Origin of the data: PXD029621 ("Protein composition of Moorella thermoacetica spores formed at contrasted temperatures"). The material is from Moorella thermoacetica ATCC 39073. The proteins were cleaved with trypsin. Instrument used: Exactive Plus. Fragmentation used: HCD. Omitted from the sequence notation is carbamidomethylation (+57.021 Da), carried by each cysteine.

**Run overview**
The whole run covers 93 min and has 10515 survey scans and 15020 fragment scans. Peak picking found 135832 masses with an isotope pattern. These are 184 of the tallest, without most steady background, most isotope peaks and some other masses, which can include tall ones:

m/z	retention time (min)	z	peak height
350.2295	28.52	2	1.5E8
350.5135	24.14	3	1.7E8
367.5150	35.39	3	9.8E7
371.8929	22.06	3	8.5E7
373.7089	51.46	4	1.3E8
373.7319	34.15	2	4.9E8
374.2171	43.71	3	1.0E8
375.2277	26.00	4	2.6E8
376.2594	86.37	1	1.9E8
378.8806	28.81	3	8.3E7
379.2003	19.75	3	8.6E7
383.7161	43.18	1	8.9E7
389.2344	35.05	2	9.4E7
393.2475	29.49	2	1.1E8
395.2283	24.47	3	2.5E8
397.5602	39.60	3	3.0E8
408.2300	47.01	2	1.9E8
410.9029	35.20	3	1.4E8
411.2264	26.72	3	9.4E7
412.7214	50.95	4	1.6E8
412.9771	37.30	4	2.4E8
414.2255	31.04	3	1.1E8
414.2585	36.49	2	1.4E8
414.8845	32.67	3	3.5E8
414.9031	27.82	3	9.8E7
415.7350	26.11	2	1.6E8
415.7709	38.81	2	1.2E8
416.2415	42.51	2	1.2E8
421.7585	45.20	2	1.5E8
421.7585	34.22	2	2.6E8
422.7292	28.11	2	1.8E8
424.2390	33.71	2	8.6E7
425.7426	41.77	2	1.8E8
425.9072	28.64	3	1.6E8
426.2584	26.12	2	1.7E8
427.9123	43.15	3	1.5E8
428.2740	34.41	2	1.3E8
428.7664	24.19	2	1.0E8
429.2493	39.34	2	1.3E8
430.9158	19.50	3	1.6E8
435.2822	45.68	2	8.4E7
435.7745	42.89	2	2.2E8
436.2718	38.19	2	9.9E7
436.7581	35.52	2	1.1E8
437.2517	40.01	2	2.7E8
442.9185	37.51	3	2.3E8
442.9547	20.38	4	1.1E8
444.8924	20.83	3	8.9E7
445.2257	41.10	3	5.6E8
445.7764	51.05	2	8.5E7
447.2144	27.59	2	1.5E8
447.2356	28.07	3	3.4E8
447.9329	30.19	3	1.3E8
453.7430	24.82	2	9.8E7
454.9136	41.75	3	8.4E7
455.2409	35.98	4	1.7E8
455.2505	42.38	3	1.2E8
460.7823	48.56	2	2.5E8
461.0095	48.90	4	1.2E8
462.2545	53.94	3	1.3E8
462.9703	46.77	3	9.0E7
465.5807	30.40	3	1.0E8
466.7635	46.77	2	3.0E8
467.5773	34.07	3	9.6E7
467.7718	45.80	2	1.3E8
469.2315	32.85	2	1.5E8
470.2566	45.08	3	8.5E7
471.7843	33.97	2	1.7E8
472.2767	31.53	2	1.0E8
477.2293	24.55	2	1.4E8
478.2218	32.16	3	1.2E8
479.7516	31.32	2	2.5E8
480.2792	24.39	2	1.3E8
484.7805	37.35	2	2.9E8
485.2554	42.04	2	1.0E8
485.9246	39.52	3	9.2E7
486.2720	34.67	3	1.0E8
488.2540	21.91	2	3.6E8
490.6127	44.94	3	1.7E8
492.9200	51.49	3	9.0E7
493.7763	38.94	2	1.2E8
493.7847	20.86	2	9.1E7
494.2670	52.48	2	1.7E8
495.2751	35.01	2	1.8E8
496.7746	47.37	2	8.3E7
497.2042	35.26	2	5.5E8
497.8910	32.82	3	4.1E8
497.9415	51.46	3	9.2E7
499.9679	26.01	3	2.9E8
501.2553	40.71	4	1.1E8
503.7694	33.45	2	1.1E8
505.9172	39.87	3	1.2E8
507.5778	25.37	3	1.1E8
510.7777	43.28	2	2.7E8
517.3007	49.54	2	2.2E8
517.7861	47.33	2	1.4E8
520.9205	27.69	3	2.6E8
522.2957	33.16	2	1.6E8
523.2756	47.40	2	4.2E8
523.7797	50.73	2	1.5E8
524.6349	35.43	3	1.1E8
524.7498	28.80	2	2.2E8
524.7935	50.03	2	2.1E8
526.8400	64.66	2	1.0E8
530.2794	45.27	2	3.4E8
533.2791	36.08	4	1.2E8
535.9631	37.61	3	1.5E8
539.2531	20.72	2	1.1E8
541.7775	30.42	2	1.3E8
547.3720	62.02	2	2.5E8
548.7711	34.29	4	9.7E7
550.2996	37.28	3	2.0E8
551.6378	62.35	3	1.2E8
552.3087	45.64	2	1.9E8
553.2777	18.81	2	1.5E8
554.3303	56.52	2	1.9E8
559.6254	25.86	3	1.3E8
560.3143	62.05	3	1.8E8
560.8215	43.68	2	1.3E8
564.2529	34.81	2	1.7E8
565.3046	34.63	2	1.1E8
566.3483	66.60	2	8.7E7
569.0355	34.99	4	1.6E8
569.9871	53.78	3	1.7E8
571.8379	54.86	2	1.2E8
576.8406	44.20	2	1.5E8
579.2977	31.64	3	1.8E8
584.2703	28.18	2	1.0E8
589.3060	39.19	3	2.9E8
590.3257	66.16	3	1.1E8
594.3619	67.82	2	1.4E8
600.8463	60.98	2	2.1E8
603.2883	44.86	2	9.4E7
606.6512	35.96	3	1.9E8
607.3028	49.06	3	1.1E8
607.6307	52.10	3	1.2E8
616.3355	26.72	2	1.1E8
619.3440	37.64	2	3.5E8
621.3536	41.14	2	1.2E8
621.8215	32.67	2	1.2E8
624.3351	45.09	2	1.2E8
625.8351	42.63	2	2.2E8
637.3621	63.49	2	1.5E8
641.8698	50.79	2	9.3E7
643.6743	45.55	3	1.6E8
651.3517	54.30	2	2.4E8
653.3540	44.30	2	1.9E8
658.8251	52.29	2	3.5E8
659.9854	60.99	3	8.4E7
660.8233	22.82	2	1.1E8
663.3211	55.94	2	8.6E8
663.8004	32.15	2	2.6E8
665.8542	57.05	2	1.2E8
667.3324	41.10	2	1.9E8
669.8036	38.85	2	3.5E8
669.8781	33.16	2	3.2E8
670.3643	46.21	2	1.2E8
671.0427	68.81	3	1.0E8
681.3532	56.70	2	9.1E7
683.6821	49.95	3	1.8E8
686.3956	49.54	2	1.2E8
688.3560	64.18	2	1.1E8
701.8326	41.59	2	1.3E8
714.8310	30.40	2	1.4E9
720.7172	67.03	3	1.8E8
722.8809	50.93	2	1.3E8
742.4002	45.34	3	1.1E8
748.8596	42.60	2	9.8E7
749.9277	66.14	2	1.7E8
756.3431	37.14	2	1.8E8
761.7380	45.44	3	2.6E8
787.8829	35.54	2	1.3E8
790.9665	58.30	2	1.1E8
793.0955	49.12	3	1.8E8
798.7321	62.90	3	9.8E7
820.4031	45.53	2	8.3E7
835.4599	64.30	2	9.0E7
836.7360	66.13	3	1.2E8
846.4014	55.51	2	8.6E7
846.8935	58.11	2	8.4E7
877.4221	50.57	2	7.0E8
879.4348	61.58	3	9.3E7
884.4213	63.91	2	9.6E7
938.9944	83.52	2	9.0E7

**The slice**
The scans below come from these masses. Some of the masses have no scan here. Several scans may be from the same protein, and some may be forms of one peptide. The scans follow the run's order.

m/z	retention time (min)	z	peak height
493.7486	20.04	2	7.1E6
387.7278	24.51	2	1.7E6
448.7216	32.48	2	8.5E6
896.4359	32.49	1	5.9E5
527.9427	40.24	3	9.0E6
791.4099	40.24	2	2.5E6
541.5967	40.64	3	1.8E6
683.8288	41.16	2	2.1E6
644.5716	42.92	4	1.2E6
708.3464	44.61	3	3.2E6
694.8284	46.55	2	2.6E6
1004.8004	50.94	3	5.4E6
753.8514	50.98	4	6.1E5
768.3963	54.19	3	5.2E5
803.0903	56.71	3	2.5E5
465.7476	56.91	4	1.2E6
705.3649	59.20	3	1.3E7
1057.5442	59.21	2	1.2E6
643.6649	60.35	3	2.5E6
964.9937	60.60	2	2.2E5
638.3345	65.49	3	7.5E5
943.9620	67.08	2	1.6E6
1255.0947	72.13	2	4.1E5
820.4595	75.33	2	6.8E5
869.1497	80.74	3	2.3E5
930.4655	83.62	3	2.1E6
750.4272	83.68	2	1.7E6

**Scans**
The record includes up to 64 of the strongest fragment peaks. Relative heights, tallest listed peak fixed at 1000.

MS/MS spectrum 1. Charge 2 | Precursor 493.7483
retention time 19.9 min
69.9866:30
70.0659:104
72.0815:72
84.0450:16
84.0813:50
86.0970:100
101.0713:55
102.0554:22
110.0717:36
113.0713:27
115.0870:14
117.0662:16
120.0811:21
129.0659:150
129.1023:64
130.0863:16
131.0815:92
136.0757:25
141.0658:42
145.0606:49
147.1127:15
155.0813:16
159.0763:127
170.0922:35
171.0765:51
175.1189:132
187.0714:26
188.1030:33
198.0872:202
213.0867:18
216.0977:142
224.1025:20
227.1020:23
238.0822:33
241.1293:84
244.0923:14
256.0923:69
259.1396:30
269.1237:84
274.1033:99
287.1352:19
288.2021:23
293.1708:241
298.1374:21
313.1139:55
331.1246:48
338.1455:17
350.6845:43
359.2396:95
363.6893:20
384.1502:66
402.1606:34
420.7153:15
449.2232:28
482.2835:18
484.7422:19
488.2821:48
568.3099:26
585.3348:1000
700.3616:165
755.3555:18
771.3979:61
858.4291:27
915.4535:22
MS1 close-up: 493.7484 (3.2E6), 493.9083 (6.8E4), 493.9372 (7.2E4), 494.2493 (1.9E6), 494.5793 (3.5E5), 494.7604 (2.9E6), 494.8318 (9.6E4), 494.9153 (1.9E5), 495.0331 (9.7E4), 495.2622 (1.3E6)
Proposed sequence: AGSADPEAIR (very high, 99%)
Source protein: Amino acid/amide ABC transporter substrate-binding protein, HAAT family (Moth_2502, Q2RFK5)
Ions assigned:
70.0659,immonium P
84.0450,immonium E-H2O
86.0970,immonium L/I
101.0713,a2
102.0554,immonium E
117.0662,internal GS-CO
129.0659,b2
131.0815,internal SA-CO
141.0658,internal SA-H2O
145.0606,internal GS
159.0763,internal SA
175.1189,y1
187.0714,internal AD
188.1030,a3
198.0872,b3-H2O
213.0867,internal DP
216.0977,b3
227.1020,internal PE
256.0923,internal SAD-H2O
259.1396,a4
269.1237,b4-H2O
274.1033,internal SAD
287.1352,b4
288.2021,y2
293.1708,y5²⁺
298.1374,internal PEA
331.1246,internal GSAD
350.6845,y6²⁺
359.2396,y3
384.1502,b5-H2O
402.1606,b5
420.7153,y8-H2O²⁺
449.2232,y9-H2O²⁺
484.7422,precursor-H2O²⁺
488.2821,y4
568.3099,y5-NH3
585.3348,y5
700.3616,y6
771.3979,y7
858.4291,y8
915.4535,y9

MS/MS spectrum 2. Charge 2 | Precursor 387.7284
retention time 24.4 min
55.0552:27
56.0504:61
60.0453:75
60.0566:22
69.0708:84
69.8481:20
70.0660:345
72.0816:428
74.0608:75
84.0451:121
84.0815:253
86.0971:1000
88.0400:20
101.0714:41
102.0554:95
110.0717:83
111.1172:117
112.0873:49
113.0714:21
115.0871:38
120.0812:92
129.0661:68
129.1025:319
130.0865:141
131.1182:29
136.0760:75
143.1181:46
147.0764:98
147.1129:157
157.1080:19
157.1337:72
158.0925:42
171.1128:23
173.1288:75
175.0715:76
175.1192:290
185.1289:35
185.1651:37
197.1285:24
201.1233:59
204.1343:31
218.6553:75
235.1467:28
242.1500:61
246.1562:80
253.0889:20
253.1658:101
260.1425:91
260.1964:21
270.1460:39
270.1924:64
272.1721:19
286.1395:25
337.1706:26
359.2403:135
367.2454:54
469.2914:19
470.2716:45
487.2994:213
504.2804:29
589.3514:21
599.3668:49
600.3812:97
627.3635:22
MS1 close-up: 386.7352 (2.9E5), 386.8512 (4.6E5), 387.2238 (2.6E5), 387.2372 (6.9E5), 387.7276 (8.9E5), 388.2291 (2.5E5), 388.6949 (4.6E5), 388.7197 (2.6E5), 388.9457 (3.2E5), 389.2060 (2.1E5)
Proposed sequence: SSLQLAR (very high, 99%)
Source protein: Appr-1-p processing (Moth_0135, Q2RM65)
Ions assigned:
60.0453,a1
84.0451,immonium Q-NH3
86.0971,immonium L/I
101.0714,immonium Q
112.0873,immonium R-NH3
147.0764,a2
157.1080,y1-H2O
158.0925,y1-NH3
175.0715,b2
175.1192,y1
246.1562,y2
270.1460,b3-H2O
359.2403,y3
469.2914,y4-H2O
470.2716,y4-NH3
487.2994,y4
600.3812,y5

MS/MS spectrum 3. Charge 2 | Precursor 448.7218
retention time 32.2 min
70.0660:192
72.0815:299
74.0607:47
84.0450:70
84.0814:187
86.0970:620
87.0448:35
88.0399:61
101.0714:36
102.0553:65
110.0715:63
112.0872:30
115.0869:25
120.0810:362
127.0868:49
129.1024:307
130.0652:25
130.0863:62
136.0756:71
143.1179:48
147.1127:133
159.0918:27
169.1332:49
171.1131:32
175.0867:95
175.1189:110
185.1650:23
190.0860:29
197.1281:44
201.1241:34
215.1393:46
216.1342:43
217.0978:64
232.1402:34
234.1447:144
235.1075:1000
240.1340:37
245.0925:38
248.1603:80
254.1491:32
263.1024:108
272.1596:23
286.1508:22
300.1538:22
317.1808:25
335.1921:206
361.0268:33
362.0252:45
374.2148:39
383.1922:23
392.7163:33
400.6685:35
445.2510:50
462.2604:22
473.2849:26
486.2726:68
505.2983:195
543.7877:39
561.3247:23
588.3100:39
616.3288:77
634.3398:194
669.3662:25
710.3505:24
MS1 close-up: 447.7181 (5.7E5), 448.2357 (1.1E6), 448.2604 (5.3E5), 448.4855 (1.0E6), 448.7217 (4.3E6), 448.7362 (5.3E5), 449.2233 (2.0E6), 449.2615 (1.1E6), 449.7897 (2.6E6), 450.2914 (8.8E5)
Proposed sequence: DFEGITSK (very high, 99%)
Source protein: Amino acid/amide ABC transporter substrate-binding protein, HAAT family (Moth_2502, Q2RFK5)
Ions assigned:
74.0607,immonium T
84.0450,immonium E-H2O
84.0814,immonium K-NH3
86.0970,immonium L/I
88.0399,a1
102.0553,immonium E
120.0810,immonium F
129.1024,y1-H2O
130.0863,y1-NH3
143.1179,internal GI-CO
147.1127,y1
171.1131,internal GI
197.1281,internal IT-H2O
215.1393,internal IT
216.1342,y2-H2O
234.1447,y2
235.1075,a2
245.0925,b2-H2O
254.1491,internal GIT-H2O
263.1024,b2
272.1596,internal GIT
300.1538,internal EGI
317.1808,y3-H2O
335.1921,y3
505.2983,y5
616.3288,y6-H2O
634.3398,y6

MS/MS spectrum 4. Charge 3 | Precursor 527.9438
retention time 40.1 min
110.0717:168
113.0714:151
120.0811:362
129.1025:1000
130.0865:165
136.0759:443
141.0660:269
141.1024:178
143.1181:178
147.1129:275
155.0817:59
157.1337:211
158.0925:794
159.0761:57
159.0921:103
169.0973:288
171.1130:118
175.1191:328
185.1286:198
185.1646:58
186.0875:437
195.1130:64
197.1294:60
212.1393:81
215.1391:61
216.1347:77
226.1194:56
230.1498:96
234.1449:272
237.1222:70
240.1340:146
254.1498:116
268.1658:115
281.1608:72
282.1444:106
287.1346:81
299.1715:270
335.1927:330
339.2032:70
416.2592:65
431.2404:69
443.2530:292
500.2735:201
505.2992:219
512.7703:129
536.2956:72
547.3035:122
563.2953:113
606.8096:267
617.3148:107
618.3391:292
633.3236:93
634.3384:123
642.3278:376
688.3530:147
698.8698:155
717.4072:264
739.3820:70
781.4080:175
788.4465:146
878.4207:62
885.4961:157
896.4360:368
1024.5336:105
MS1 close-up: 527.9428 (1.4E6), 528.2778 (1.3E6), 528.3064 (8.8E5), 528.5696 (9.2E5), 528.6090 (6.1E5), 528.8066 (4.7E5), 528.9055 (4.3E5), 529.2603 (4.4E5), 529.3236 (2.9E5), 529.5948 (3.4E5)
Relative to scan 3, this peptide measures about 685.38 Da heavier. The peaks in common include that scan's y1, y2, y3, y5 and y6.
Proposed sequence: NALASTKDFEGITSK (very high, 99%)
Source protein: Amino acid/amide ABC transporter substrate-binding protein, HAAT family (Moth_2502, Q2RFK5)
Ions assigned:
120.0811,immonium F
129.1025,y1-H2O
130.0865,y1-NH3
141.0660,internal AS-H2O
147.1129,y1
157.1337,internal AL-CO
158.0925,a2
159.0761,internal AS
159.0921,y3-H2O²⁺
185.1286,internal AL
186.0875,b2
197.1294,internal IT-H2O
212.1393,internal TK-H2O
215.1391,internal IT
216.1347,y2-H2O
230.1498,internal TK
234.1449,y2
281.1608,b3-H2O
282.1444,b3-NH3
299.1715,b3
335.1927,y3
505.2992,y5
512.7703,y9²⁺
563.2953,y10²⁺
606.8096,y11²⁺
617.3148,y6-NH3
633.3236,y12-H2O²⁺
634.3384,y6
642.3278,y12²⁺
698.8698,y13²⁺
781.4080,y7
878.4207,y8-H2O
896.4360,y8
1024.5336,y9
Probably co-isolated: VAPAVAMAVAR (2+, m/z 528.30): b2 171.1130, y1 175.1191, b3 268.1658, b4 339.2032, y4 416.2592, y5 547.3035, y6 618.3391, y7 717.4072, y8 788.4465, y9 885.4961

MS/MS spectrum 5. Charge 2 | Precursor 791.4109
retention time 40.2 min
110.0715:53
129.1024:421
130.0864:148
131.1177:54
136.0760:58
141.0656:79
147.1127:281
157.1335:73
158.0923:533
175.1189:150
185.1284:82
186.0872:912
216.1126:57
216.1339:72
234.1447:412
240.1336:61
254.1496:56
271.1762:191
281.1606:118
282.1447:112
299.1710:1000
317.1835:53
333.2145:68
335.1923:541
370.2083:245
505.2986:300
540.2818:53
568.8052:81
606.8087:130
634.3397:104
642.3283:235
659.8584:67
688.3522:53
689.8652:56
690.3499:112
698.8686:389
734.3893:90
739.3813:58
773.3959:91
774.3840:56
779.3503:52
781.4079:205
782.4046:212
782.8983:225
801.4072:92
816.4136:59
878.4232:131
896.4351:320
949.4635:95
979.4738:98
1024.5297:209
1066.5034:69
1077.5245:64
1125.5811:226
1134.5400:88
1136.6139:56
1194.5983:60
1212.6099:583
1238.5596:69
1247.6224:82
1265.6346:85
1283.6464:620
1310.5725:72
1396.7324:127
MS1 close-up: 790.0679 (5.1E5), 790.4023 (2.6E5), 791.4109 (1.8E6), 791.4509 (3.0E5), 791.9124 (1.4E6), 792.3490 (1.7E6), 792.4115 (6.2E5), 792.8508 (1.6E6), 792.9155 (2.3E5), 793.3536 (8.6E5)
Same neutral mass as scan 4, in a different charge state and at about the same time. Shared peaks include scan 4's y5, y6, y7, y8, y9, y11²⁺, y12²⁺ and y13²⁺.
Proposed sequence: NALASTKDFEGITSK (very high, 99%)
Source protein: Amino acid/amide ABC transporter substrate-binding protein, HAAT family (Moth_2502, Q2RFK5)
Ions assigned:
129.1024,y1-H2O
130.0864,y1-NH3
147.1127,y1
157.1335,internal AL-CO
158.0923,a2
185.1284,internal AL
186.0872,b2
216.1339,y2-H2O
234.1447,y2
271.1762,a3
281.1606,b3-H2O
282.1447,b3-NH3
299.1710,b3
317.1835,y3-H2O
335.1923,y3
370.2083,b4
505.2986,y5
540.2818,b6-H2O
606.8087,y11²⁺
634.3397,y6
642.3283,y12²⁺
689.8652,y13-H2O²⁺
690.3499,y13-NH3²⁺
698.8686,y13²⁺
734.3893,y14²⁺
781.4079,y7
782.4046,precursor-H2O²⁺
782.8983,precursor-NH3²⁺
801.4072,b8
878.4232,y8-H2O
896.4351,y8
1024.5297,y9
1077.5245,b10
1125.5811,y10
1134.5400,b11
1194.5983,y11-H2O
1212.6099,y11
1247.6224,b12
1265.6346,y12-H2O
1283.6464,y12
1396.7324,y13
Probably co-isolated: LCDESYQAWQQR (2+, m/z 792.35): y1 175.1189, y5 688.3522, y6 816.4136, y7 979.4738, y8 1066.5034, y10 1310.5725

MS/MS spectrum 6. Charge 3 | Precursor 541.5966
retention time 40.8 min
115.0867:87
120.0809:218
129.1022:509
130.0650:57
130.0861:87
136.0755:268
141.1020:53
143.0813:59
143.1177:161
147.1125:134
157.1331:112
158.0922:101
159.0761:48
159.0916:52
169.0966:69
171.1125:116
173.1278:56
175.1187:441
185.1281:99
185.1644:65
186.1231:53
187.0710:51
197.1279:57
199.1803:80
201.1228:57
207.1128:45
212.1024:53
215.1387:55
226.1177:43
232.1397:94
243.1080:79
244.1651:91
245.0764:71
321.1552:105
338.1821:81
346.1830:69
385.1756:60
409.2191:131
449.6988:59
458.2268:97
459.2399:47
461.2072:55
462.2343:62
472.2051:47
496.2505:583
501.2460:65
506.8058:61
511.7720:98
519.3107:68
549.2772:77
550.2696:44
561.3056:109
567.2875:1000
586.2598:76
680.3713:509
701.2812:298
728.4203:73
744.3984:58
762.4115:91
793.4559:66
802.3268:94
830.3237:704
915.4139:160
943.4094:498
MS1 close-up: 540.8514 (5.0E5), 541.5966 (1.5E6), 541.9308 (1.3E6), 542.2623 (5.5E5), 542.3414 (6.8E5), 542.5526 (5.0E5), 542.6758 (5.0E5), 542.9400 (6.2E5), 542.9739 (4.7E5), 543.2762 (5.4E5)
Proposed sequence: GGREGEDELLASAYR (very high, 99%)
Source protein: Appr-1-p processing (Moth_0135, Q2RM65)
Ions assigned:
136.0755,immonium Y
157.1331,internal LA-CO
158.0922,y1-NH3
159.0761,internal AS
175.1187,y1
185.1281,internal LA
187.0710,internal EG
245.0764,internal ED
321.1552,y2-NH3
338.1821,y2
409.2191,y3
472.2051,b9²⁺
496.2505,y4
549.2772,y5-H2O
567.2875,y5
586.2598,b6
680.3713,y6
701.2812,b7
793.4559,y7
802.3268,a8
830.3237,b8
915.4139,a9
943.4094,b9

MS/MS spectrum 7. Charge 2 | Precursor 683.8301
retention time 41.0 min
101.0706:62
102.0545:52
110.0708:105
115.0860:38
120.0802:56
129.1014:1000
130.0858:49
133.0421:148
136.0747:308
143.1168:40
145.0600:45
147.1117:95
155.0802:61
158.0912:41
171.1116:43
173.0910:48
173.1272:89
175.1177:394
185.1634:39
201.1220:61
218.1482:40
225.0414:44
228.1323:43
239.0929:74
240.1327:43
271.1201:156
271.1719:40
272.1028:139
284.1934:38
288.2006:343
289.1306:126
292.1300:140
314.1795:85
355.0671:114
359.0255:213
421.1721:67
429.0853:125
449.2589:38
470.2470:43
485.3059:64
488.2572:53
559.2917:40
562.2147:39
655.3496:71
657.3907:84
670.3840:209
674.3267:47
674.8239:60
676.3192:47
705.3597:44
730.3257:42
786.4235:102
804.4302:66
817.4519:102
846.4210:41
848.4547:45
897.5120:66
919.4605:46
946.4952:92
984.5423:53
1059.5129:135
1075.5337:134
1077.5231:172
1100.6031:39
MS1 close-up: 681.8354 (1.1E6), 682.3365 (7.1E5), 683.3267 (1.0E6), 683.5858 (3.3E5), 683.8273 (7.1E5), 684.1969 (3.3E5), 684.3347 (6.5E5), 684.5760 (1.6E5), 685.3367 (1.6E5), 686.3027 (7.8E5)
Proposed sequence: unknown

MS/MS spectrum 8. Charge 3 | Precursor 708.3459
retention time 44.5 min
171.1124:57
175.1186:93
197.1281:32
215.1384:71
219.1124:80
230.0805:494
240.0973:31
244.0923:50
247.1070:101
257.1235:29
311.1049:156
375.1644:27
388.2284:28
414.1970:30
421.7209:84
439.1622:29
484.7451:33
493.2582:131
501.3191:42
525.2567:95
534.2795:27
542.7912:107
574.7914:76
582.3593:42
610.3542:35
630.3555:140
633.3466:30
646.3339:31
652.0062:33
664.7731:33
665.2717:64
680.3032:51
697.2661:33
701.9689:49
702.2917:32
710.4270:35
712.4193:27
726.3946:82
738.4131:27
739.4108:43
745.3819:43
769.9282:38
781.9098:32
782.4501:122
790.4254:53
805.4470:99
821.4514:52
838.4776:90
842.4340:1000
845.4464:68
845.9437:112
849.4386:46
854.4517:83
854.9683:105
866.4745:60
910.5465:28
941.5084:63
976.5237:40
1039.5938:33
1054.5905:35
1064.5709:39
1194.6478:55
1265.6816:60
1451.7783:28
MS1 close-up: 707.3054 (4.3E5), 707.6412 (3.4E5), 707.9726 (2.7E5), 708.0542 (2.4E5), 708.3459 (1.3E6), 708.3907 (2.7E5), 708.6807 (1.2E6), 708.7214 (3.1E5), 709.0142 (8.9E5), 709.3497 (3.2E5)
Proposed sequence: no peptide assigned

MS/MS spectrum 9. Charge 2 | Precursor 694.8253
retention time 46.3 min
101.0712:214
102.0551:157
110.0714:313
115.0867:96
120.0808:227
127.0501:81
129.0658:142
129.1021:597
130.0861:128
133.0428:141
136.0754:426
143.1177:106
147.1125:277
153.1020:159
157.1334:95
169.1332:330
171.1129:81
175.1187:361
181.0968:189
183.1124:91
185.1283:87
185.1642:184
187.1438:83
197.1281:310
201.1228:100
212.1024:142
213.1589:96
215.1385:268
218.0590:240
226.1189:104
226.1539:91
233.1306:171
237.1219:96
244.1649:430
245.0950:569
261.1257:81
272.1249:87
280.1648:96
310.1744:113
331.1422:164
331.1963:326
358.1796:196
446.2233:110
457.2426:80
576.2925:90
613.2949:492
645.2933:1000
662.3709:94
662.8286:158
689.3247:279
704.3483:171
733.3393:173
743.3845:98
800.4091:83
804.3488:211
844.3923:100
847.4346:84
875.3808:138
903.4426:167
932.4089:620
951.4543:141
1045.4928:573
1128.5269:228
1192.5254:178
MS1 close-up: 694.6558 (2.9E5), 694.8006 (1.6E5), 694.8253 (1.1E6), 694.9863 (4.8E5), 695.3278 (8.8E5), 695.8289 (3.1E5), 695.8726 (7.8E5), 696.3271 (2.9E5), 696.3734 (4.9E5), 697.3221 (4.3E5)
Proposed sequence: VPM(ox)LGADGWDSPK (high, 90%)
Source protein: Amino acid/amide ABC transporter substrate-binding protein, HAAT family (Moth_2502, Q2RFK5)
Ions assigned:
129.1021,y1-H2O
130.0861,y1-NH3
147.1125,y1
169.1332,a2
197.1281,b2
226.1539,y2-H2O
244.1649,y2
280.1648,b3-CH4SO
331.1963,y3
358.1796,internal PM(ox)L
446.2233,y4
457.2426,b4
613.2949,y12-CH4SO²⁺
645.2933,y12²⁺
662.8286,precursor-CH4SO²⁺
689.3247,y6
804.3488,y7
875.3808,y8
932.4089,y9
1045.4928,y10
1128.5269,y11-CH4SO
1192.5254,y11

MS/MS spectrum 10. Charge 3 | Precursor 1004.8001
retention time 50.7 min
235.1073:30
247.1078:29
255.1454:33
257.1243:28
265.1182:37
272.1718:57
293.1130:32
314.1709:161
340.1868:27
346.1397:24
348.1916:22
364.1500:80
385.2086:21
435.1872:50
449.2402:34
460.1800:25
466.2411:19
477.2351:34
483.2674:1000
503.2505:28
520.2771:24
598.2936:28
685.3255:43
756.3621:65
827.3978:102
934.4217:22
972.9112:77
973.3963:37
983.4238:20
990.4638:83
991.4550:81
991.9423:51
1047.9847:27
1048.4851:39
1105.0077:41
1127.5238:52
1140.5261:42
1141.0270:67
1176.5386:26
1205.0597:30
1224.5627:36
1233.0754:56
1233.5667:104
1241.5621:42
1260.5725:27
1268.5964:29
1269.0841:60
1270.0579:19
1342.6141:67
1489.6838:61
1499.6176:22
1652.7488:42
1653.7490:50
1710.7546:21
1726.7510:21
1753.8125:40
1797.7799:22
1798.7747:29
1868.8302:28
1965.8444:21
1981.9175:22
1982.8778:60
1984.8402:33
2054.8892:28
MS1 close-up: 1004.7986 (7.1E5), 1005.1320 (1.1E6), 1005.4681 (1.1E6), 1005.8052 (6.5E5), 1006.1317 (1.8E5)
Proposed sequence: LAEYAGGAANLNNTYFTNHYAASDPNPR (very high, 99%)
Source protein: Amino acid/amide ABC transporter substrate-binding protein, HAAT family (Moth_2502, Q2RFK5)
Ions assigned:
235.1073,internal YA
247.1078,internal TY-H2O
255.1454,y2-NH3
257.1243,internal AAN
265.1182,internal TY
272.1718,y2
293.1130,internal EY
314.1709,b3
346.1397,internal AEY-H2O
364.1500,internal AEY
435.1872,internal AEYA
449.2402,a4
466.2411,y4-NH3
477.2351,b4
483.2674,y4
598.2936,y5
685.3255,y6
756.3621,y7
827.3978,y8
934.4217,y16²⁺
990.4638,y9
1047.9847,y18²⁺
1048.4851,y18²⁺ iso1
1105.0077,y19²⁺
1127.5238,y10
1140.5261,y20²⁺
1141.0270,y20²⁺ iso1
1233.0754,y23²⁺
1233.5667,y23²⁺ iso1
1241.5621,y11
1342.6141,y12
1489.6838,y13
1652.7488,y14
1653.7490,b16-NH3
1868.8302,b18-NH3

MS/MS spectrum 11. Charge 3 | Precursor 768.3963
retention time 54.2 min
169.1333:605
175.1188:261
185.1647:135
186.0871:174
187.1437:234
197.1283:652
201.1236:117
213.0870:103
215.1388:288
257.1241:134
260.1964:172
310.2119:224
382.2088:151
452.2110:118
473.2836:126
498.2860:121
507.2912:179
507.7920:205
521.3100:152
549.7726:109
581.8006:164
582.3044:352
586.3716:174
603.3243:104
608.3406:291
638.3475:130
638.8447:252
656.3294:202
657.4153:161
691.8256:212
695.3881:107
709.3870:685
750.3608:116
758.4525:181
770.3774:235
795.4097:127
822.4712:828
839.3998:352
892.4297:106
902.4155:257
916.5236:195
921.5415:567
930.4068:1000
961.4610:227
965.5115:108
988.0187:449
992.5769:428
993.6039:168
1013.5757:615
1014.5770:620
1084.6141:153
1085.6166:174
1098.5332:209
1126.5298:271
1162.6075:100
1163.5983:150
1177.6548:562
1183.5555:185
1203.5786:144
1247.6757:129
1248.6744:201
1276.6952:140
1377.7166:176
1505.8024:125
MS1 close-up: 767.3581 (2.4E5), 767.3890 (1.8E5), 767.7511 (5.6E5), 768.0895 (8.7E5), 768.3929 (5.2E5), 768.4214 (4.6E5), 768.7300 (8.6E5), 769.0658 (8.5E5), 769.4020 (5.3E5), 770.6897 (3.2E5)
Proposed sequence: IREEQGGCPVGQAVITSGGFLK (very high, 99%)
Source protein: Appr-1-p processing (Moth_0135, Q2RM65)
Ions assigned:
257.1241,internal GQA
260.1964,y2
382.2088,b3-NH3
521.3100,y5
608.3406,y6
656.3294,b5
691.8256,b13²⁺
709.3870,y7
770.3774,b7
822.4712,y8
902.4155,a8
921.5415,y9
930.4068,b8
992.5769,y10
1098.5332,a10
1126.5298,b10
1177.6548,y12
1183.5555,b11
Probably co-isolated: ITLPDGTVKEYAPGTTALQVAR (3+, m/z 767.75): y1 175.1188, b2 215.1388, y4 473.2836, y7 758.4525, y9 916.5236, y10 1013.5757, y11 1084.6141, y12 1247.6757

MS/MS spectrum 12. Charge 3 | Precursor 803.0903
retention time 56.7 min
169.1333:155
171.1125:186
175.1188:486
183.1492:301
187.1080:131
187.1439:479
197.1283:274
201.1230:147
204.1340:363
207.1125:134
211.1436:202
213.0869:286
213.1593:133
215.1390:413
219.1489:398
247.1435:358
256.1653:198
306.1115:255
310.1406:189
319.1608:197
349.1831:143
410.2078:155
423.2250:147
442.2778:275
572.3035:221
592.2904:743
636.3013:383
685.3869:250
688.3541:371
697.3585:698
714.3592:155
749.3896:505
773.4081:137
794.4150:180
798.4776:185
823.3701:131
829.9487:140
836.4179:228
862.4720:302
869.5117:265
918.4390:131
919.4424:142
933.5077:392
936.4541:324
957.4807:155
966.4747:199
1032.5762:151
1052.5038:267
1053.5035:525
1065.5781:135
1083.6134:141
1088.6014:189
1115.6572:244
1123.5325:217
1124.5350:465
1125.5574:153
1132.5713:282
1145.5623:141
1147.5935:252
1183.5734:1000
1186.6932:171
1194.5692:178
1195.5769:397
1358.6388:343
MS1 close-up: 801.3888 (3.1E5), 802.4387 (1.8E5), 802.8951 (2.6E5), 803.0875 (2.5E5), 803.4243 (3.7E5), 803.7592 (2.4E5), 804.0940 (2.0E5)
Proposed sequence: ITIDQNHNPVKDVAIIAM(ox)VDGK (very high, 99%)
Source protein: Amino acid/amide ABC transporter substrate-binding protein, HAAT family (Moth_2502, Q2RFK5)
Ions assigned:
187.1080,y2-NH3
187.1439,a2
197.1283,b2-H2O
204.1340,y2
215.1390,b2
310.1406,y6-NH3²⁺
319.1608,y3
423.2250,y8-NH3²⁺
572.3035,y6-CH4SO
636.3013,y6
685.3869,y7-CH4SO
688.3541,b12²⁺
749.3896,y7
773.4081,b14²⁺
798.4776,y8-CH4SO
829.9487,b15²⁺
862.4720,y8
869.5117,y9-CH4SO
918.4390,b8-H2O
919.4424,b8-H2O iso1
933.5077,y9
936.4541,b8
1032.5762,y10
1132.5713,b10
1147.5935,y11

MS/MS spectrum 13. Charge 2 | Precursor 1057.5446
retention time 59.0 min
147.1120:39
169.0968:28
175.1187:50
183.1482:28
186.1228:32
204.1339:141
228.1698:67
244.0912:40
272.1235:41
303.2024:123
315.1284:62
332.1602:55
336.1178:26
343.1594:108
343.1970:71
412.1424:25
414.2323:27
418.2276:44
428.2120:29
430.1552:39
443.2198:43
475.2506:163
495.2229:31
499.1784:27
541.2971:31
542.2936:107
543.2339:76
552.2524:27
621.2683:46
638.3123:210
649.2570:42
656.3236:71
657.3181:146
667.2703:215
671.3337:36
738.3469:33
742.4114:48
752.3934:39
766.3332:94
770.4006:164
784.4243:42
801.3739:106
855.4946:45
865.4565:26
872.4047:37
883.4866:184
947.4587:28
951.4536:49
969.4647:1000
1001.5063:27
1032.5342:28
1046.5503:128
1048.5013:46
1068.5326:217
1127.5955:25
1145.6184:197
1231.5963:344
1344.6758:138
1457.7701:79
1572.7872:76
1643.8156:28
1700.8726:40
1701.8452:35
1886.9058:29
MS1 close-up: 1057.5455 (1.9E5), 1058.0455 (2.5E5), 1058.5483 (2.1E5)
Proposed sequence: VKDAGADLIYVPAYYGDVGK (very high, 99%)
Source protein: Amino acid/amide ABC transporter substrate-binding protein, HAAT family (Moth_2502, Q2RFK5)
Ions assigned:
147.1120,y1
169.0968,internal PA
186.1228,y2-H2O
204.1339,y2
228.1698,b2
244.0912,internal DAG
272.1235,internal GDV
303.2024,y3
315.1284,internal DAGA
332.1602,internal PAY
336.1178,internal YGD
343.1970,b3
414.2323,b4
418.2276,y4
475.2506,y5
495.2229,internal PAYY
499.1784,internal YYGD
542.2936,b6
638.3123,y6
657.3181,b7
667.2703,internal PAYYGD
742.4114,a8
752.3934,b8-H2O
770.4006,b8
801.3739,y7
855.4946,a9
872.4047,y8
883.4866,b9
947.4587,b18-NH3²⁺
951.4536,y9-H2O
969.4647,y9
1046.5503,b10
1068.5326,y10
1127.5955,b11-H2O
1145.6184,b11
1231.5963,y11
1344.6758,y12
1457.7701,y13
1572.7872,y14
1643.8156,y15
1886.9058,y18

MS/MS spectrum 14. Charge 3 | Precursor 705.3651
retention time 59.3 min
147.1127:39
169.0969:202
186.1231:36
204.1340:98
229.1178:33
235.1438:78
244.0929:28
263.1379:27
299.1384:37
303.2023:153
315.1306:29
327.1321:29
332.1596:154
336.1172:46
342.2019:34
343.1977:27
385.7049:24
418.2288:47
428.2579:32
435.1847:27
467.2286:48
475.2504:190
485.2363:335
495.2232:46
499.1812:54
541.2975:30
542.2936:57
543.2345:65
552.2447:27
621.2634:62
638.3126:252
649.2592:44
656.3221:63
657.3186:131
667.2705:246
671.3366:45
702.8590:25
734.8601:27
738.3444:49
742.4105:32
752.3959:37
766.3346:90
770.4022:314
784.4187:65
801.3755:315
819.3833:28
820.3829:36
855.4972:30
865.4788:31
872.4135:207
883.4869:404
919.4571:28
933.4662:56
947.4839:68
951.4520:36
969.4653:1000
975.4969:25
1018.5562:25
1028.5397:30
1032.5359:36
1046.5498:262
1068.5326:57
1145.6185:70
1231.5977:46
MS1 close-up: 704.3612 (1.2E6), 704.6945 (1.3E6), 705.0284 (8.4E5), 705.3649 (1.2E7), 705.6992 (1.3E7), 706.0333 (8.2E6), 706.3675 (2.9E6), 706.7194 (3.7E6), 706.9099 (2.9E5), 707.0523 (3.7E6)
Same neutral mass as scan 13, at another charge and at about the same time. Recurring here: that scan's y4, y5, y6, y7, y8, y9, y10 and y11.
Proposed sequence: VKDAGADLIYVPAYYGDVGK (very high, 99%)
Source protein: Amino acid/amide ABC transporter substrate-binding protein, HAAT family (Moth_2502, Q2RFK5)
Ions assigned:
147.1127,y1
169.0969,internal PA
186.1231,y2-H2O
204.1340,y2
229.1178,internal DL
244.0929,internal DAG
263.1379,b6-NH3²⁺
299.1384,internal YY-CO
303.2023,y3
315.1306,internal DAGA
327.1321,internal YY
332.1596,internal PAY
336.1172,internal YGD
342.2019,internal DLI
343.1977,b3
385.7049,b8²⁺
418.2288,y4
435.1847,internal YGDV
475.2504,y5
485.2363,y9²⁺
495.2232,internal PAYY
499.1812,internal YYGD
542.2936,b6
552.2447,internal PAYYG
638.3126,y6
657.3186,b7
667.2705,internal PAYYGD
742.4105,a8
752.3959,b8-H2O
770.4022,b8
801.3755,y7
855.4972,a9
865.4788,b9-H2O
872.4135,y8
883.4869,b9
951.4520,y9-H2O
969.4653,y9
1018.5562,a10
1028.5397,b10-H2O
1046.5498,b10
1068.5326,y10
1145.6185,b11
1231.5977,y11

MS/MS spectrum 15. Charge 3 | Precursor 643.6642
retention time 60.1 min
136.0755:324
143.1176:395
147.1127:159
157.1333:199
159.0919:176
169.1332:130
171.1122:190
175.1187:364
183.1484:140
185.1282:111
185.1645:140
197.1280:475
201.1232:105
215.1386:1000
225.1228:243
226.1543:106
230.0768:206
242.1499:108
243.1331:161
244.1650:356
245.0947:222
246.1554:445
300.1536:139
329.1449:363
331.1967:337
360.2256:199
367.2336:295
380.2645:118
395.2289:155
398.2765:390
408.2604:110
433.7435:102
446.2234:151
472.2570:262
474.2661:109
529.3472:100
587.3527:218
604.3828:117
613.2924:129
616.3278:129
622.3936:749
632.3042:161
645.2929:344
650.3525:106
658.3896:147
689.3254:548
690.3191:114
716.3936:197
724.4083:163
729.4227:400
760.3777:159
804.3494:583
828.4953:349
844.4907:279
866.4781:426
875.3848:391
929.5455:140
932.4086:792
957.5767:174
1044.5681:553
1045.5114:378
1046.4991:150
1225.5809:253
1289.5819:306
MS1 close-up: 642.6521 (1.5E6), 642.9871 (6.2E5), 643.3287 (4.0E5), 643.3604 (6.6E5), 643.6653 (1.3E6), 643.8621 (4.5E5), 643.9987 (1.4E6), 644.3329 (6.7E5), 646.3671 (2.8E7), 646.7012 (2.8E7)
Relative to scan 9, the neutral mass is about 540.33 Da heavier. The peaks in common include that scan's y2, y3, y4, y6, y7, y8, y9 and y12²⁺.
Proposed sequence: ELGIKVPM(ox)LGADGWDSPK (very high, 99%)
Source protein: Amino acid/amide ABC transporter substrate-binding protein, HAAT family (Moth_2502, Q2RFK5)
Ions assigned:
143.1176,internal LG-CO
147.1127,y1
159.0919,immonium W
169.1332,internal VP-CO
171.1122,internal LG
197.1280,internal VP
215.1386,a2
225.1228,b2-H2O
226.1543,y2-H2O
242.1499,internal LGA
243.1331,b2
244.1650,y2
245.0947,internal PM(ox)
300.1536,b3
331.1967,y3
360.2256,b7-H2O²⁺
395.2289,b4-H2O
398.2765,internal GIKV
433.7435,b8-H2O²⁺
446.2234,y4
472.2570,internal KVPM(ox)
613.2924,y12-CH4SO²⁺
622.3936,b6-H2O
632.3042,y5
645.2929,y12²⁺
689.3254,y6
804.3494,y7
866.4781,b8-H2O
875.3848,y8
932.4086,y9
1225.5809,y12-CH4SO
1289.5819,y12

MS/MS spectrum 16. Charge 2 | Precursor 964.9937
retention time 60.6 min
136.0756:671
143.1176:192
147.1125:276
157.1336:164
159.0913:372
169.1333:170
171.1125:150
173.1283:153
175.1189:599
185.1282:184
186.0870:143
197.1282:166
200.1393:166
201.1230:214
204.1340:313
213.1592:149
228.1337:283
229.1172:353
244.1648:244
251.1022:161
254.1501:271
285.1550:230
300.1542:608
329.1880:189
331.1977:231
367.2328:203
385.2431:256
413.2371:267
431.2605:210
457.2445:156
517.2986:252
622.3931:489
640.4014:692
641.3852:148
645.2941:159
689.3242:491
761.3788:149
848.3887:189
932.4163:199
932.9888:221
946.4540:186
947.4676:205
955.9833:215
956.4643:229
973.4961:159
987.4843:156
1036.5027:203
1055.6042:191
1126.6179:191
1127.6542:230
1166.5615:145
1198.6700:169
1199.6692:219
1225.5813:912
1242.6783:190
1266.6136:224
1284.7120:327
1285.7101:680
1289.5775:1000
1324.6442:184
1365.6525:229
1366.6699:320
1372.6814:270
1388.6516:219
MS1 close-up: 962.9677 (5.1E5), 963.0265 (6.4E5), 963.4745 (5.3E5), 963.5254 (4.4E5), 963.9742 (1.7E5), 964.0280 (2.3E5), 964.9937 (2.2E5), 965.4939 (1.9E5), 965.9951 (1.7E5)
Same neutral mass as scan 15, in a different charge state and at about the same time. Shared peaks include scan 15's b3, y1, y2, y3, y6, y9, y12 and y12²⁺.
Proposed sequence: ELGIKVPM(ox)LGADGWDSPK (very high, 99%)
Source protein: Amino acid/amide ABC transporter substrate-binding protein, HAAT family (Moth_2502, Q2RFK5)
Ions assigned:
147.1125,y1
159.0913,immonium W
244.1648,y2
300.1542,b3
331.1977,y3
385.2431,a4
413.2371,b4
457.2445,internal VPM(ox)L
622.3931,b6-H2O
640.4014,b6
645.2941,y12²⁺
689.3242,y6
932.4163,y9
932.9888,precursor-CH4SO²⁺
955.9833,precursor-H2O²⁺
1225.5813,y12-CH4SO
1289.5775,y12
1324.6442,y13-CH4SO
1388.6516,y13

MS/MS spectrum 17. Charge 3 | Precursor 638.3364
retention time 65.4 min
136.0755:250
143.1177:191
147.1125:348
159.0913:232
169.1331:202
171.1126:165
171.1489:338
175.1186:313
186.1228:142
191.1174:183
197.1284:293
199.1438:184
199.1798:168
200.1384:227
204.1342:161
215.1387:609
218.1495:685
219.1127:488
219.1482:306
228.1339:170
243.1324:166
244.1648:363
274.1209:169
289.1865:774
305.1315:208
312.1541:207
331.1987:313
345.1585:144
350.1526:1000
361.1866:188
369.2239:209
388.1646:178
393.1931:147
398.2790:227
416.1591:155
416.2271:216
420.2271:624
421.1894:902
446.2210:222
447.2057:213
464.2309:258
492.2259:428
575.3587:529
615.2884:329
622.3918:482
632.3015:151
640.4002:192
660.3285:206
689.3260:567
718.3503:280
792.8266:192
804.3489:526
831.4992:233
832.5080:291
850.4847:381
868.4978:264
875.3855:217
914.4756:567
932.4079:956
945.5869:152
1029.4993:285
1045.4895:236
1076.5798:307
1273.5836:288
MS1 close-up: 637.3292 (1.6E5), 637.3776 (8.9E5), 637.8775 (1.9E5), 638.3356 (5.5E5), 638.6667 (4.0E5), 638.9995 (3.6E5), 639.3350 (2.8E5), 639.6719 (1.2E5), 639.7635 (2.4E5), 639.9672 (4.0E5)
Relative to scan 15, this peptide measures about 15.98 Da lighter. The peaks in common include scan 15's y2, y3, y4, y5, y6, y7, y8 and y9. Moved by the same mass: scan 15's y12 to 1273.5836.
Proposed sequence: ELGIKVPMLGADGWDSPK (high, 90%)
Source protein: Amino acid/amide ABC transporter substrate-binding protein, HAAT family (Moth_2502, Q2RFK5)
Ions assigned:
147.1125,y1
159.0913,immonium W
215.1387,a2
243.1324,b2
244.1648,y2
331.1987,y3
446.2210,y4
622.3918,b6-H2O
632.3015,y5
640.4002,b6
689.3260,y6
804.3489,y7
850.4847,b8-H2O
868.4978,b8
875.3855,y8
932.4079,y9
1045.4895,y10
1273.5836,y12

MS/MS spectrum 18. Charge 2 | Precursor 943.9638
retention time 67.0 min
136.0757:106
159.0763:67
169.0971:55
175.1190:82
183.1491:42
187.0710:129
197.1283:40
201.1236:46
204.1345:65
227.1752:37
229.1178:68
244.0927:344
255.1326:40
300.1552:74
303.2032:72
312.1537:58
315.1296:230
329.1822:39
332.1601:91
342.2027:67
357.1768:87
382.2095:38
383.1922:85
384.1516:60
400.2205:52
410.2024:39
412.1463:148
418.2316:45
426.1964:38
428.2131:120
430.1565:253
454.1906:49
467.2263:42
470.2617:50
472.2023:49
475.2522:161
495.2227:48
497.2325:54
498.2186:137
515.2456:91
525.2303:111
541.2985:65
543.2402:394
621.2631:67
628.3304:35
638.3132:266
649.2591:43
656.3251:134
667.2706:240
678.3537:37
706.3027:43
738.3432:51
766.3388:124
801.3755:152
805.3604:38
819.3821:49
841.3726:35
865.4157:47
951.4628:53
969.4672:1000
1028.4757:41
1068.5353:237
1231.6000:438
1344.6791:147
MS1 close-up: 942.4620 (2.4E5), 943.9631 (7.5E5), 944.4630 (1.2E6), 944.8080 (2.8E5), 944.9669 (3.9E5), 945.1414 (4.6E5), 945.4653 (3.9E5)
Against scan 14, the neutral mass is about 227.16 Da lighter. Recurring here: that scan's y3, y4, y5, y6, y7, y9, y10 and y11. Moved by the same mass: scan 14's b6 to 315.1296 (b4 here), b7 to 430.1565 (b5 here), b8 to 543.2402 (b6 here), b9 to 656.3251 (b7 here), b10 to 819.3821 (b8 here).
Proposed sequence: DAGADLIYVPAYYGDVGK (very high, 99%)
Source protein: Amino acid/amide ABC transporter substrate-binding protein, HAAT family (Moth_2502, Q2RFK5)
Ions assigned:
136.0757,immonium Y
159.0763,a2
169.0971,internal PA
187.0710,b2
197.1283,internal VP
201.1236,internal DL-CO
204.1345,y2
227.1752,internal LI
229.1178,internal DL
244.0927,b3
300.1552,internal ADL
303.2032,y3
315.1296,b4
332.1601,internal PAY
342.2027,internal DLI
357.1768,internal GADL
400.2205,y4-H2O
412.1463,b5-H2O
418.2316,y4
430.1565,b5
475.2522,y5
495.2227,internal PAYY
515.2456,a6
525.2303,b6-H2O
543.2402,b6
628.3304,a7
638.3132,y6
656.3251,b7
667.2706,internal PAYYGD
801.3755,y7
819.3821,b8
951.4628,y9-H2O
969.4672,y9
1068.5353,y10
1231.6000,y11
1344.6791,y12

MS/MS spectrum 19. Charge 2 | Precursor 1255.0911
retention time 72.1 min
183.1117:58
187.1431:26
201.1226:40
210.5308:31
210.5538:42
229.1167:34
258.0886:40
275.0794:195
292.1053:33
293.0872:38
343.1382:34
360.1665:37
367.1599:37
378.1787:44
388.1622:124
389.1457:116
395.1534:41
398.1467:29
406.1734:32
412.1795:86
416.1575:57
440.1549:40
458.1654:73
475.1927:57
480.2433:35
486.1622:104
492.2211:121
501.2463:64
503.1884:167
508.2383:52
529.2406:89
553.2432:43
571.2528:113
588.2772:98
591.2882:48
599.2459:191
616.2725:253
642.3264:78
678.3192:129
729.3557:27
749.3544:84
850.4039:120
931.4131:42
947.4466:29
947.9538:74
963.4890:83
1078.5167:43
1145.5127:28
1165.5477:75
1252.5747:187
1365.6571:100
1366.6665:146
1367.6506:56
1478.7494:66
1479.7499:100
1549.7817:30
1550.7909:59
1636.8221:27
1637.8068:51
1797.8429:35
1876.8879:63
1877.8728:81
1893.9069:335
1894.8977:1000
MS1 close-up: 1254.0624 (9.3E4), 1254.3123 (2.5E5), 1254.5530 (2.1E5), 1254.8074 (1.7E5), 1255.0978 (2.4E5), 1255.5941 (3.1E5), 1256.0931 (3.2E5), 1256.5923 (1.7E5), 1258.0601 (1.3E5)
Proposed sequence: unassigned

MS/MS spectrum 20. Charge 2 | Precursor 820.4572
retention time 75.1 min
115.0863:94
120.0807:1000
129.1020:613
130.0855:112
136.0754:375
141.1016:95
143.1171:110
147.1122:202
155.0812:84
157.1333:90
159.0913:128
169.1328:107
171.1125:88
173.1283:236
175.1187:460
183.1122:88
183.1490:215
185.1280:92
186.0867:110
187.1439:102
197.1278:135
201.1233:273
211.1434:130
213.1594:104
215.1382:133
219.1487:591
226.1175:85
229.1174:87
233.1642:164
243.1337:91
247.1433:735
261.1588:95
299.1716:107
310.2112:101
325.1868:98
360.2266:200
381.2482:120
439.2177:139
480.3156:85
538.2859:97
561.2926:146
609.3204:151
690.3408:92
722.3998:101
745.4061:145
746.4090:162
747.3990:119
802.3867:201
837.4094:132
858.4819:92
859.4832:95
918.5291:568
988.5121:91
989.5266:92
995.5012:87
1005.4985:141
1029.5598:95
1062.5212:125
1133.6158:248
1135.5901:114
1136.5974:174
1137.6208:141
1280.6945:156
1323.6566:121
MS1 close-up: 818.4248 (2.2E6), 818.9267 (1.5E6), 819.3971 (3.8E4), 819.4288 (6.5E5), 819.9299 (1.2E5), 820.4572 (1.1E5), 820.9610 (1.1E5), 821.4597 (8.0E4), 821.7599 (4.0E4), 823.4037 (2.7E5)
Proposed sequence: FVLFSQPVLAVYEK (very high, 99%)
Source protein: Appr-1-p processing (Moth_0135, Q2RM65)
Ions assigned:
120.0807,immonium F
129.1020,y1-H2O
130.0855,y1-NH3
136.0754,immonium Y
143.1171,internal AV-CO
147.1122,y1
157.1333,internal LA-CO
169.1328,internal PV-CO
171.1125,internal AV
185.1280,internal LA
197.1278,internal PV
213.1594,internal VL
219.1487,a2
226.1175,internal QP
233.1642,internal LF-CO
247.1433,b2
261.1588,internal LF
310.2112,internal PVL
325.1868,internal QPV
360.2266,b3
381.2482,internal PVLA
439.2177,y3
480.3156,internal PVLAV
538.2859,y4
609.3204,y5
918.5291,y8
1029.5598,y9-NH3
1133.6158,y10
1280.6945,y11

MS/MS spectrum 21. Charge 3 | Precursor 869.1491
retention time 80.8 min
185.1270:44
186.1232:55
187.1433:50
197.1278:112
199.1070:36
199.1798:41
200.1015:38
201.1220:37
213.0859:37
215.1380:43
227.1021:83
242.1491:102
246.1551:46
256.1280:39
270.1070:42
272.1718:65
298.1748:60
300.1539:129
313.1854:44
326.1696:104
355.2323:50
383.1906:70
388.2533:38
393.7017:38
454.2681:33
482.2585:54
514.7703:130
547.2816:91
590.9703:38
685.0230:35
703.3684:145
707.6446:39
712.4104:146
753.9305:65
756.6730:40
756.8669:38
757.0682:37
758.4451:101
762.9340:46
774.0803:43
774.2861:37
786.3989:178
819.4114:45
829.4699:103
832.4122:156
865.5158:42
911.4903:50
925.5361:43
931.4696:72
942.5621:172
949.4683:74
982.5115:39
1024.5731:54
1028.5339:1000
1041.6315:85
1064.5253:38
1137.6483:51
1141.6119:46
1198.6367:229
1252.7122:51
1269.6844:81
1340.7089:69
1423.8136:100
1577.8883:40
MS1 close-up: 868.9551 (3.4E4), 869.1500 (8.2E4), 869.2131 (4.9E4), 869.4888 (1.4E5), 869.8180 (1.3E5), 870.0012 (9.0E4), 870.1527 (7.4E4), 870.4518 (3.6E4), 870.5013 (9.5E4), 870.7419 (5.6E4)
Proposed sequence: GKLGQDALQLLQAAGLPVEGVATEAR (very high, 99%)
Source protein: ATP phosphoribosyltransferase (hisG, Q2RGV7)
Ions assigned:
185.1270,internal AL
186.1232,b2
197.1278,internal PV
200.1015,internal QA
242.1491,internal LQ
246.1551,y2
300.1539,internal DAL
313.1854,internal ALQ
326.1696,internal PVE
355.2323,internal LQL
383.1906,internal PVEG
482.2585,internal PVEGV
514.7703,y10²⁺
547.2816,y5
703.3684,y7
829.4699,b17-NH3²⁺
832.4122,y8
911.4903,b9
1024.5731,b10
1028.5339,y10
1137.6483,b11
1141.6119,y11
1198.6367,y12
1269.6844,y13
1340.7089,y14
1577.8883,b16

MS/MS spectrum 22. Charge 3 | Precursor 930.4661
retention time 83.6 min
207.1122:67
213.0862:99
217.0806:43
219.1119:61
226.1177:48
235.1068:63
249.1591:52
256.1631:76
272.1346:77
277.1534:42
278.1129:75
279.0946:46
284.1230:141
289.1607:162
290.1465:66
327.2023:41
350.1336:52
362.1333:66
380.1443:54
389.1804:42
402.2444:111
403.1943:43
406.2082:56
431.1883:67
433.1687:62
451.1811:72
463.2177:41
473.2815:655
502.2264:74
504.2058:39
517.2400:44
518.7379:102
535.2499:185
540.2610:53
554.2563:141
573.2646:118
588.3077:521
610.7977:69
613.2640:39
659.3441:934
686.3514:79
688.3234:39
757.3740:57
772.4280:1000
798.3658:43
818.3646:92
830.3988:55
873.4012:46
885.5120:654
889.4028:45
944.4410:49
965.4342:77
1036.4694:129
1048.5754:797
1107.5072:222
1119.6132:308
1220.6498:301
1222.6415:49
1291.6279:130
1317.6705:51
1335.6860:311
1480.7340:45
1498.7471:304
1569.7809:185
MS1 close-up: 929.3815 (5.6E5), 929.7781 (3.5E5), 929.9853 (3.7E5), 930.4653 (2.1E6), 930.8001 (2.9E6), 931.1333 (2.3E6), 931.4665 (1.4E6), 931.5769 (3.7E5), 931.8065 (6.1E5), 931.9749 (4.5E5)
Proposed sequence: YNKEPDAFAALAYDTAYLLADAINR (very high, 99%)
Source protein: Amino acid/amide ABC transporter substrate-binding protein, HAAT family (Moth_2502, Q2RFK5)
Ions assigned:
207.1122,internal AY-CO
213.0862,internal PD
217.0806,internal DT
219.1119,internal AF
235.1068,internal AY
249.1591,internal YL-CO
256.1631,internal AAL
272.1346,y2-NH3
277.1534,internal YL
278.1129,b2
279.0946,internal YD
284.1230,internal PDA
289.1607,y2
290.1465,internal AFA
327.2023,internal AALA
350.1336,internal AYD
362.1333,internal YDT-H2O
380.1443,internal YDT
389.1804,b3-NH3
402.2444,y3
406.2082,b3
431.1883,internal PDAF
451.1811,internal AYDT
463.2177,internal LAYD
473.2815,y4
502.2264,internal PDAFA
517.2400,b4-H2O
518.7379,b9²⁺
535.2499,b4
554.2563,b10²⁺
573.2646,internal PDAFAA
588.3077,y5
610.7977,b11²⁺
659.3441,y6
772.4280,y7
818.3646,b7
885.5120,y8
965.4342,b8
1036.4694,b9
1048.5754,y9
1107.5072,b10
1119.6132,y10
1220.6498,y11
1291.6279,b12
1317.6705,y12-H2O
1335.6860,y12
1480.7340,y13-H2O
1498.7471,y13
1569.7809,y14

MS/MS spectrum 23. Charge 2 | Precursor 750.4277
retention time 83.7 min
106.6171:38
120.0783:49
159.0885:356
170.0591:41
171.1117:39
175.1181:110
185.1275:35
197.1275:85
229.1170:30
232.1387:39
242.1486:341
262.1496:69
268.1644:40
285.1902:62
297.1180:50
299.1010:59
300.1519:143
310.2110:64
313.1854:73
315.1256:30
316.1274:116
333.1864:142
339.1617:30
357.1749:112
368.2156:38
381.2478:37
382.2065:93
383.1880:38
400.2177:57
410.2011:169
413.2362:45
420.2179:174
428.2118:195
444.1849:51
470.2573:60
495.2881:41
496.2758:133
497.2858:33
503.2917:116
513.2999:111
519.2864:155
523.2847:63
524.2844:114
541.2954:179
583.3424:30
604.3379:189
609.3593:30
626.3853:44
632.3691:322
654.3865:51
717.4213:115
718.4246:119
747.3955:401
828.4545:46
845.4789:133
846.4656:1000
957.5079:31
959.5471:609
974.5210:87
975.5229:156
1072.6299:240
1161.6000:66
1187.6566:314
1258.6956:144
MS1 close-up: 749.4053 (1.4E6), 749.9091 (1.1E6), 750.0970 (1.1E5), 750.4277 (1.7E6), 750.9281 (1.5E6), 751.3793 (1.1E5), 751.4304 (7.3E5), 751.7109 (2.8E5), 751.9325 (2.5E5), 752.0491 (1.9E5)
Proposed sequence: AGLADLIVDIVSTGR (very high, 99%)
Source protein: ATP phosphoribosyltransferase (hisG, Q2RGV7)
Ions assigned:
171.1117,internal GL
175.1181,y1
185.1275,internal LA
229.1170,internal DL
232.1387,y2
242.1486,b3
285.1902,a4
300.1519,internal LAD
313.1854,b4
333.1864,y3
357.1749,internal GLAD
400.2177,a5
410.2011,b5-H2O
413.2362,internal LADL
420.2179,y4
428.2118,b5
513.2999,a6
519.2864,y5
523.2847,b6-H2O
541.2954,b6
632.3691,y6
747.3955,y7
828.4545,y8-H2O
846.4656,y8
959.5471,y9
1072.6299,y10
1187.6566,y11
1258.6956,y12

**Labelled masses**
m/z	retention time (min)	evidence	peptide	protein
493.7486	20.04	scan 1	AGSADPEAIR	Amino acid/amide ABC transporter substrate-binding protein, HAAT family (Q2RFK5)
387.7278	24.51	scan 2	SSLQLAR	Appr-1-p processing (Q2RM65)
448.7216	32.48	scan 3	DFEGITSK	Amino acid/amide ABC transporter substrate-binding protein, HAAT family (Q2RFK5)
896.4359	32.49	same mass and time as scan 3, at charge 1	DFEGITSK	Amino acid/amide ABC transporter substrate-binding protein, HAAT family (Q2RFK5)
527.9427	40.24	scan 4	NALASTKDFEGITSK	Amino acid/amide ABC transporter substrate-binding protein, HAAT family (Q2RFK5)
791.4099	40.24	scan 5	NALASTKDFEGITSK	Amino acid/amide ABC transporter substrate-binding protein, HAAT family (Q2RFK5)
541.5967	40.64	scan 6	GGREGEDELLASAYR	Appr-1-p processing (Q2RM65)
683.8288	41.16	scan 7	unknown	-
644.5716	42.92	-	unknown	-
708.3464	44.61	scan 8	unknown	-
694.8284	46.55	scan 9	VPM(ox)LGADGWDSPK	Amino acid/amide ABC transporter substrate-binding protein, HAAT family (Q2RFK5)
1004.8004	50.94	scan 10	LAEYAGGAANLNNTYFTNHYAASDPNPR	Amino acid/amide ABC transporter substrate-binding protein, HAAT family (Q2RFK5)
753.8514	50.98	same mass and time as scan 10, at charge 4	LAEYAGGAANLNNTYFTNHYAASDPNPR	Amino acid/amide ABC transporter substrate-binding protein, HAAT family (Q2RFK5)
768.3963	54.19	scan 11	IREEQGGCPVGQAVITSGGFLK	Appr-1-p processing (Q2RM65)
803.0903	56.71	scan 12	ITIDQNHNPVKDVAIIAM(ox)VDGK	Amino acid/amide ABC transporter substrate-binding protein, HAAT family (Q2RFK5)
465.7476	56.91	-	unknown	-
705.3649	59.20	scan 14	VKDAGADLIYVPAYYGDVGK	Amino acid/amide ABC transporter substrate-binding protein, HAAT family (Q2RFK5)
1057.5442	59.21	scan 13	VKDAGADLIYVPAYYGDVGK	Amino acid/amide ABC transporter substrate-binding protein, HAAT family (Q2RFK5)
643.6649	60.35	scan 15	ELGIKVPM(ox)LGADGWDSPK	Amino acid/amide ABC transporter substrate-binding protein, HAAT family (Q2RFK5)
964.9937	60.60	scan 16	ELGIKVPM(ox)LGADGWDSPK	Amino acid/amide ABC transporter substrate-binding protein, HAAT family (Q2RFK5)
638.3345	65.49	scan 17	ELGIKVPMLGADGWDSPK	Amino acid/amide ABC transporter substrate-binding protein, HAAT family (Q2RFK5)
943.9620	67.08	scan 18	DAGADLIYVPAYYGDVGK	Amino acid/amide ABC transporter substrate-binding protein, HAAT family (Q2RFK5)
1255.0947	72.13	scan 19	unknown	-
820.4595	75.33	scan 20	FVLFSQPVLAVYEK	Appr-1-p processing (Q2RM65)
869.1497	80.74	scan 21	GKLGQDALQLLQAAGLPVEGVATEAR	hisG
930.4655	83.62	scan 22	YNKEPDAFAALAYDTAYLLADAINR	Amino acid/amide ABC transporter substrate-binding protein, HAAT family (Q2RFK5)
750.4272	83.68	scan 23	AGLADLIVDIVSTGR	hisG

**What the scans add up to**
- Scans 1, 3, 4, 5, 9, 10, 12, 13, 14, 15, 16, 17, 18 and 22: 10 peptides of Amino acid/amide ABC transporter substrate-binding protein, HAAT family (Moth_2502, Q2RFK5). These scans cover residues 236-255, 262-307 and 319-390 of its 399 residues.
- Scans 2, 6, 11 and 20: 4 peptides of Appr-1-p processing (Moth_0135, Q2RM65). These scans cover residues 58-79, 93-114 and 162-175 of its 186 residues.
- Scans 21 and 23: 2 peptides of ATP phosphoribosyltransferase (hisG, Q2RGV7). These scans cover residues 13-38 and 158-172 of its 228 residues.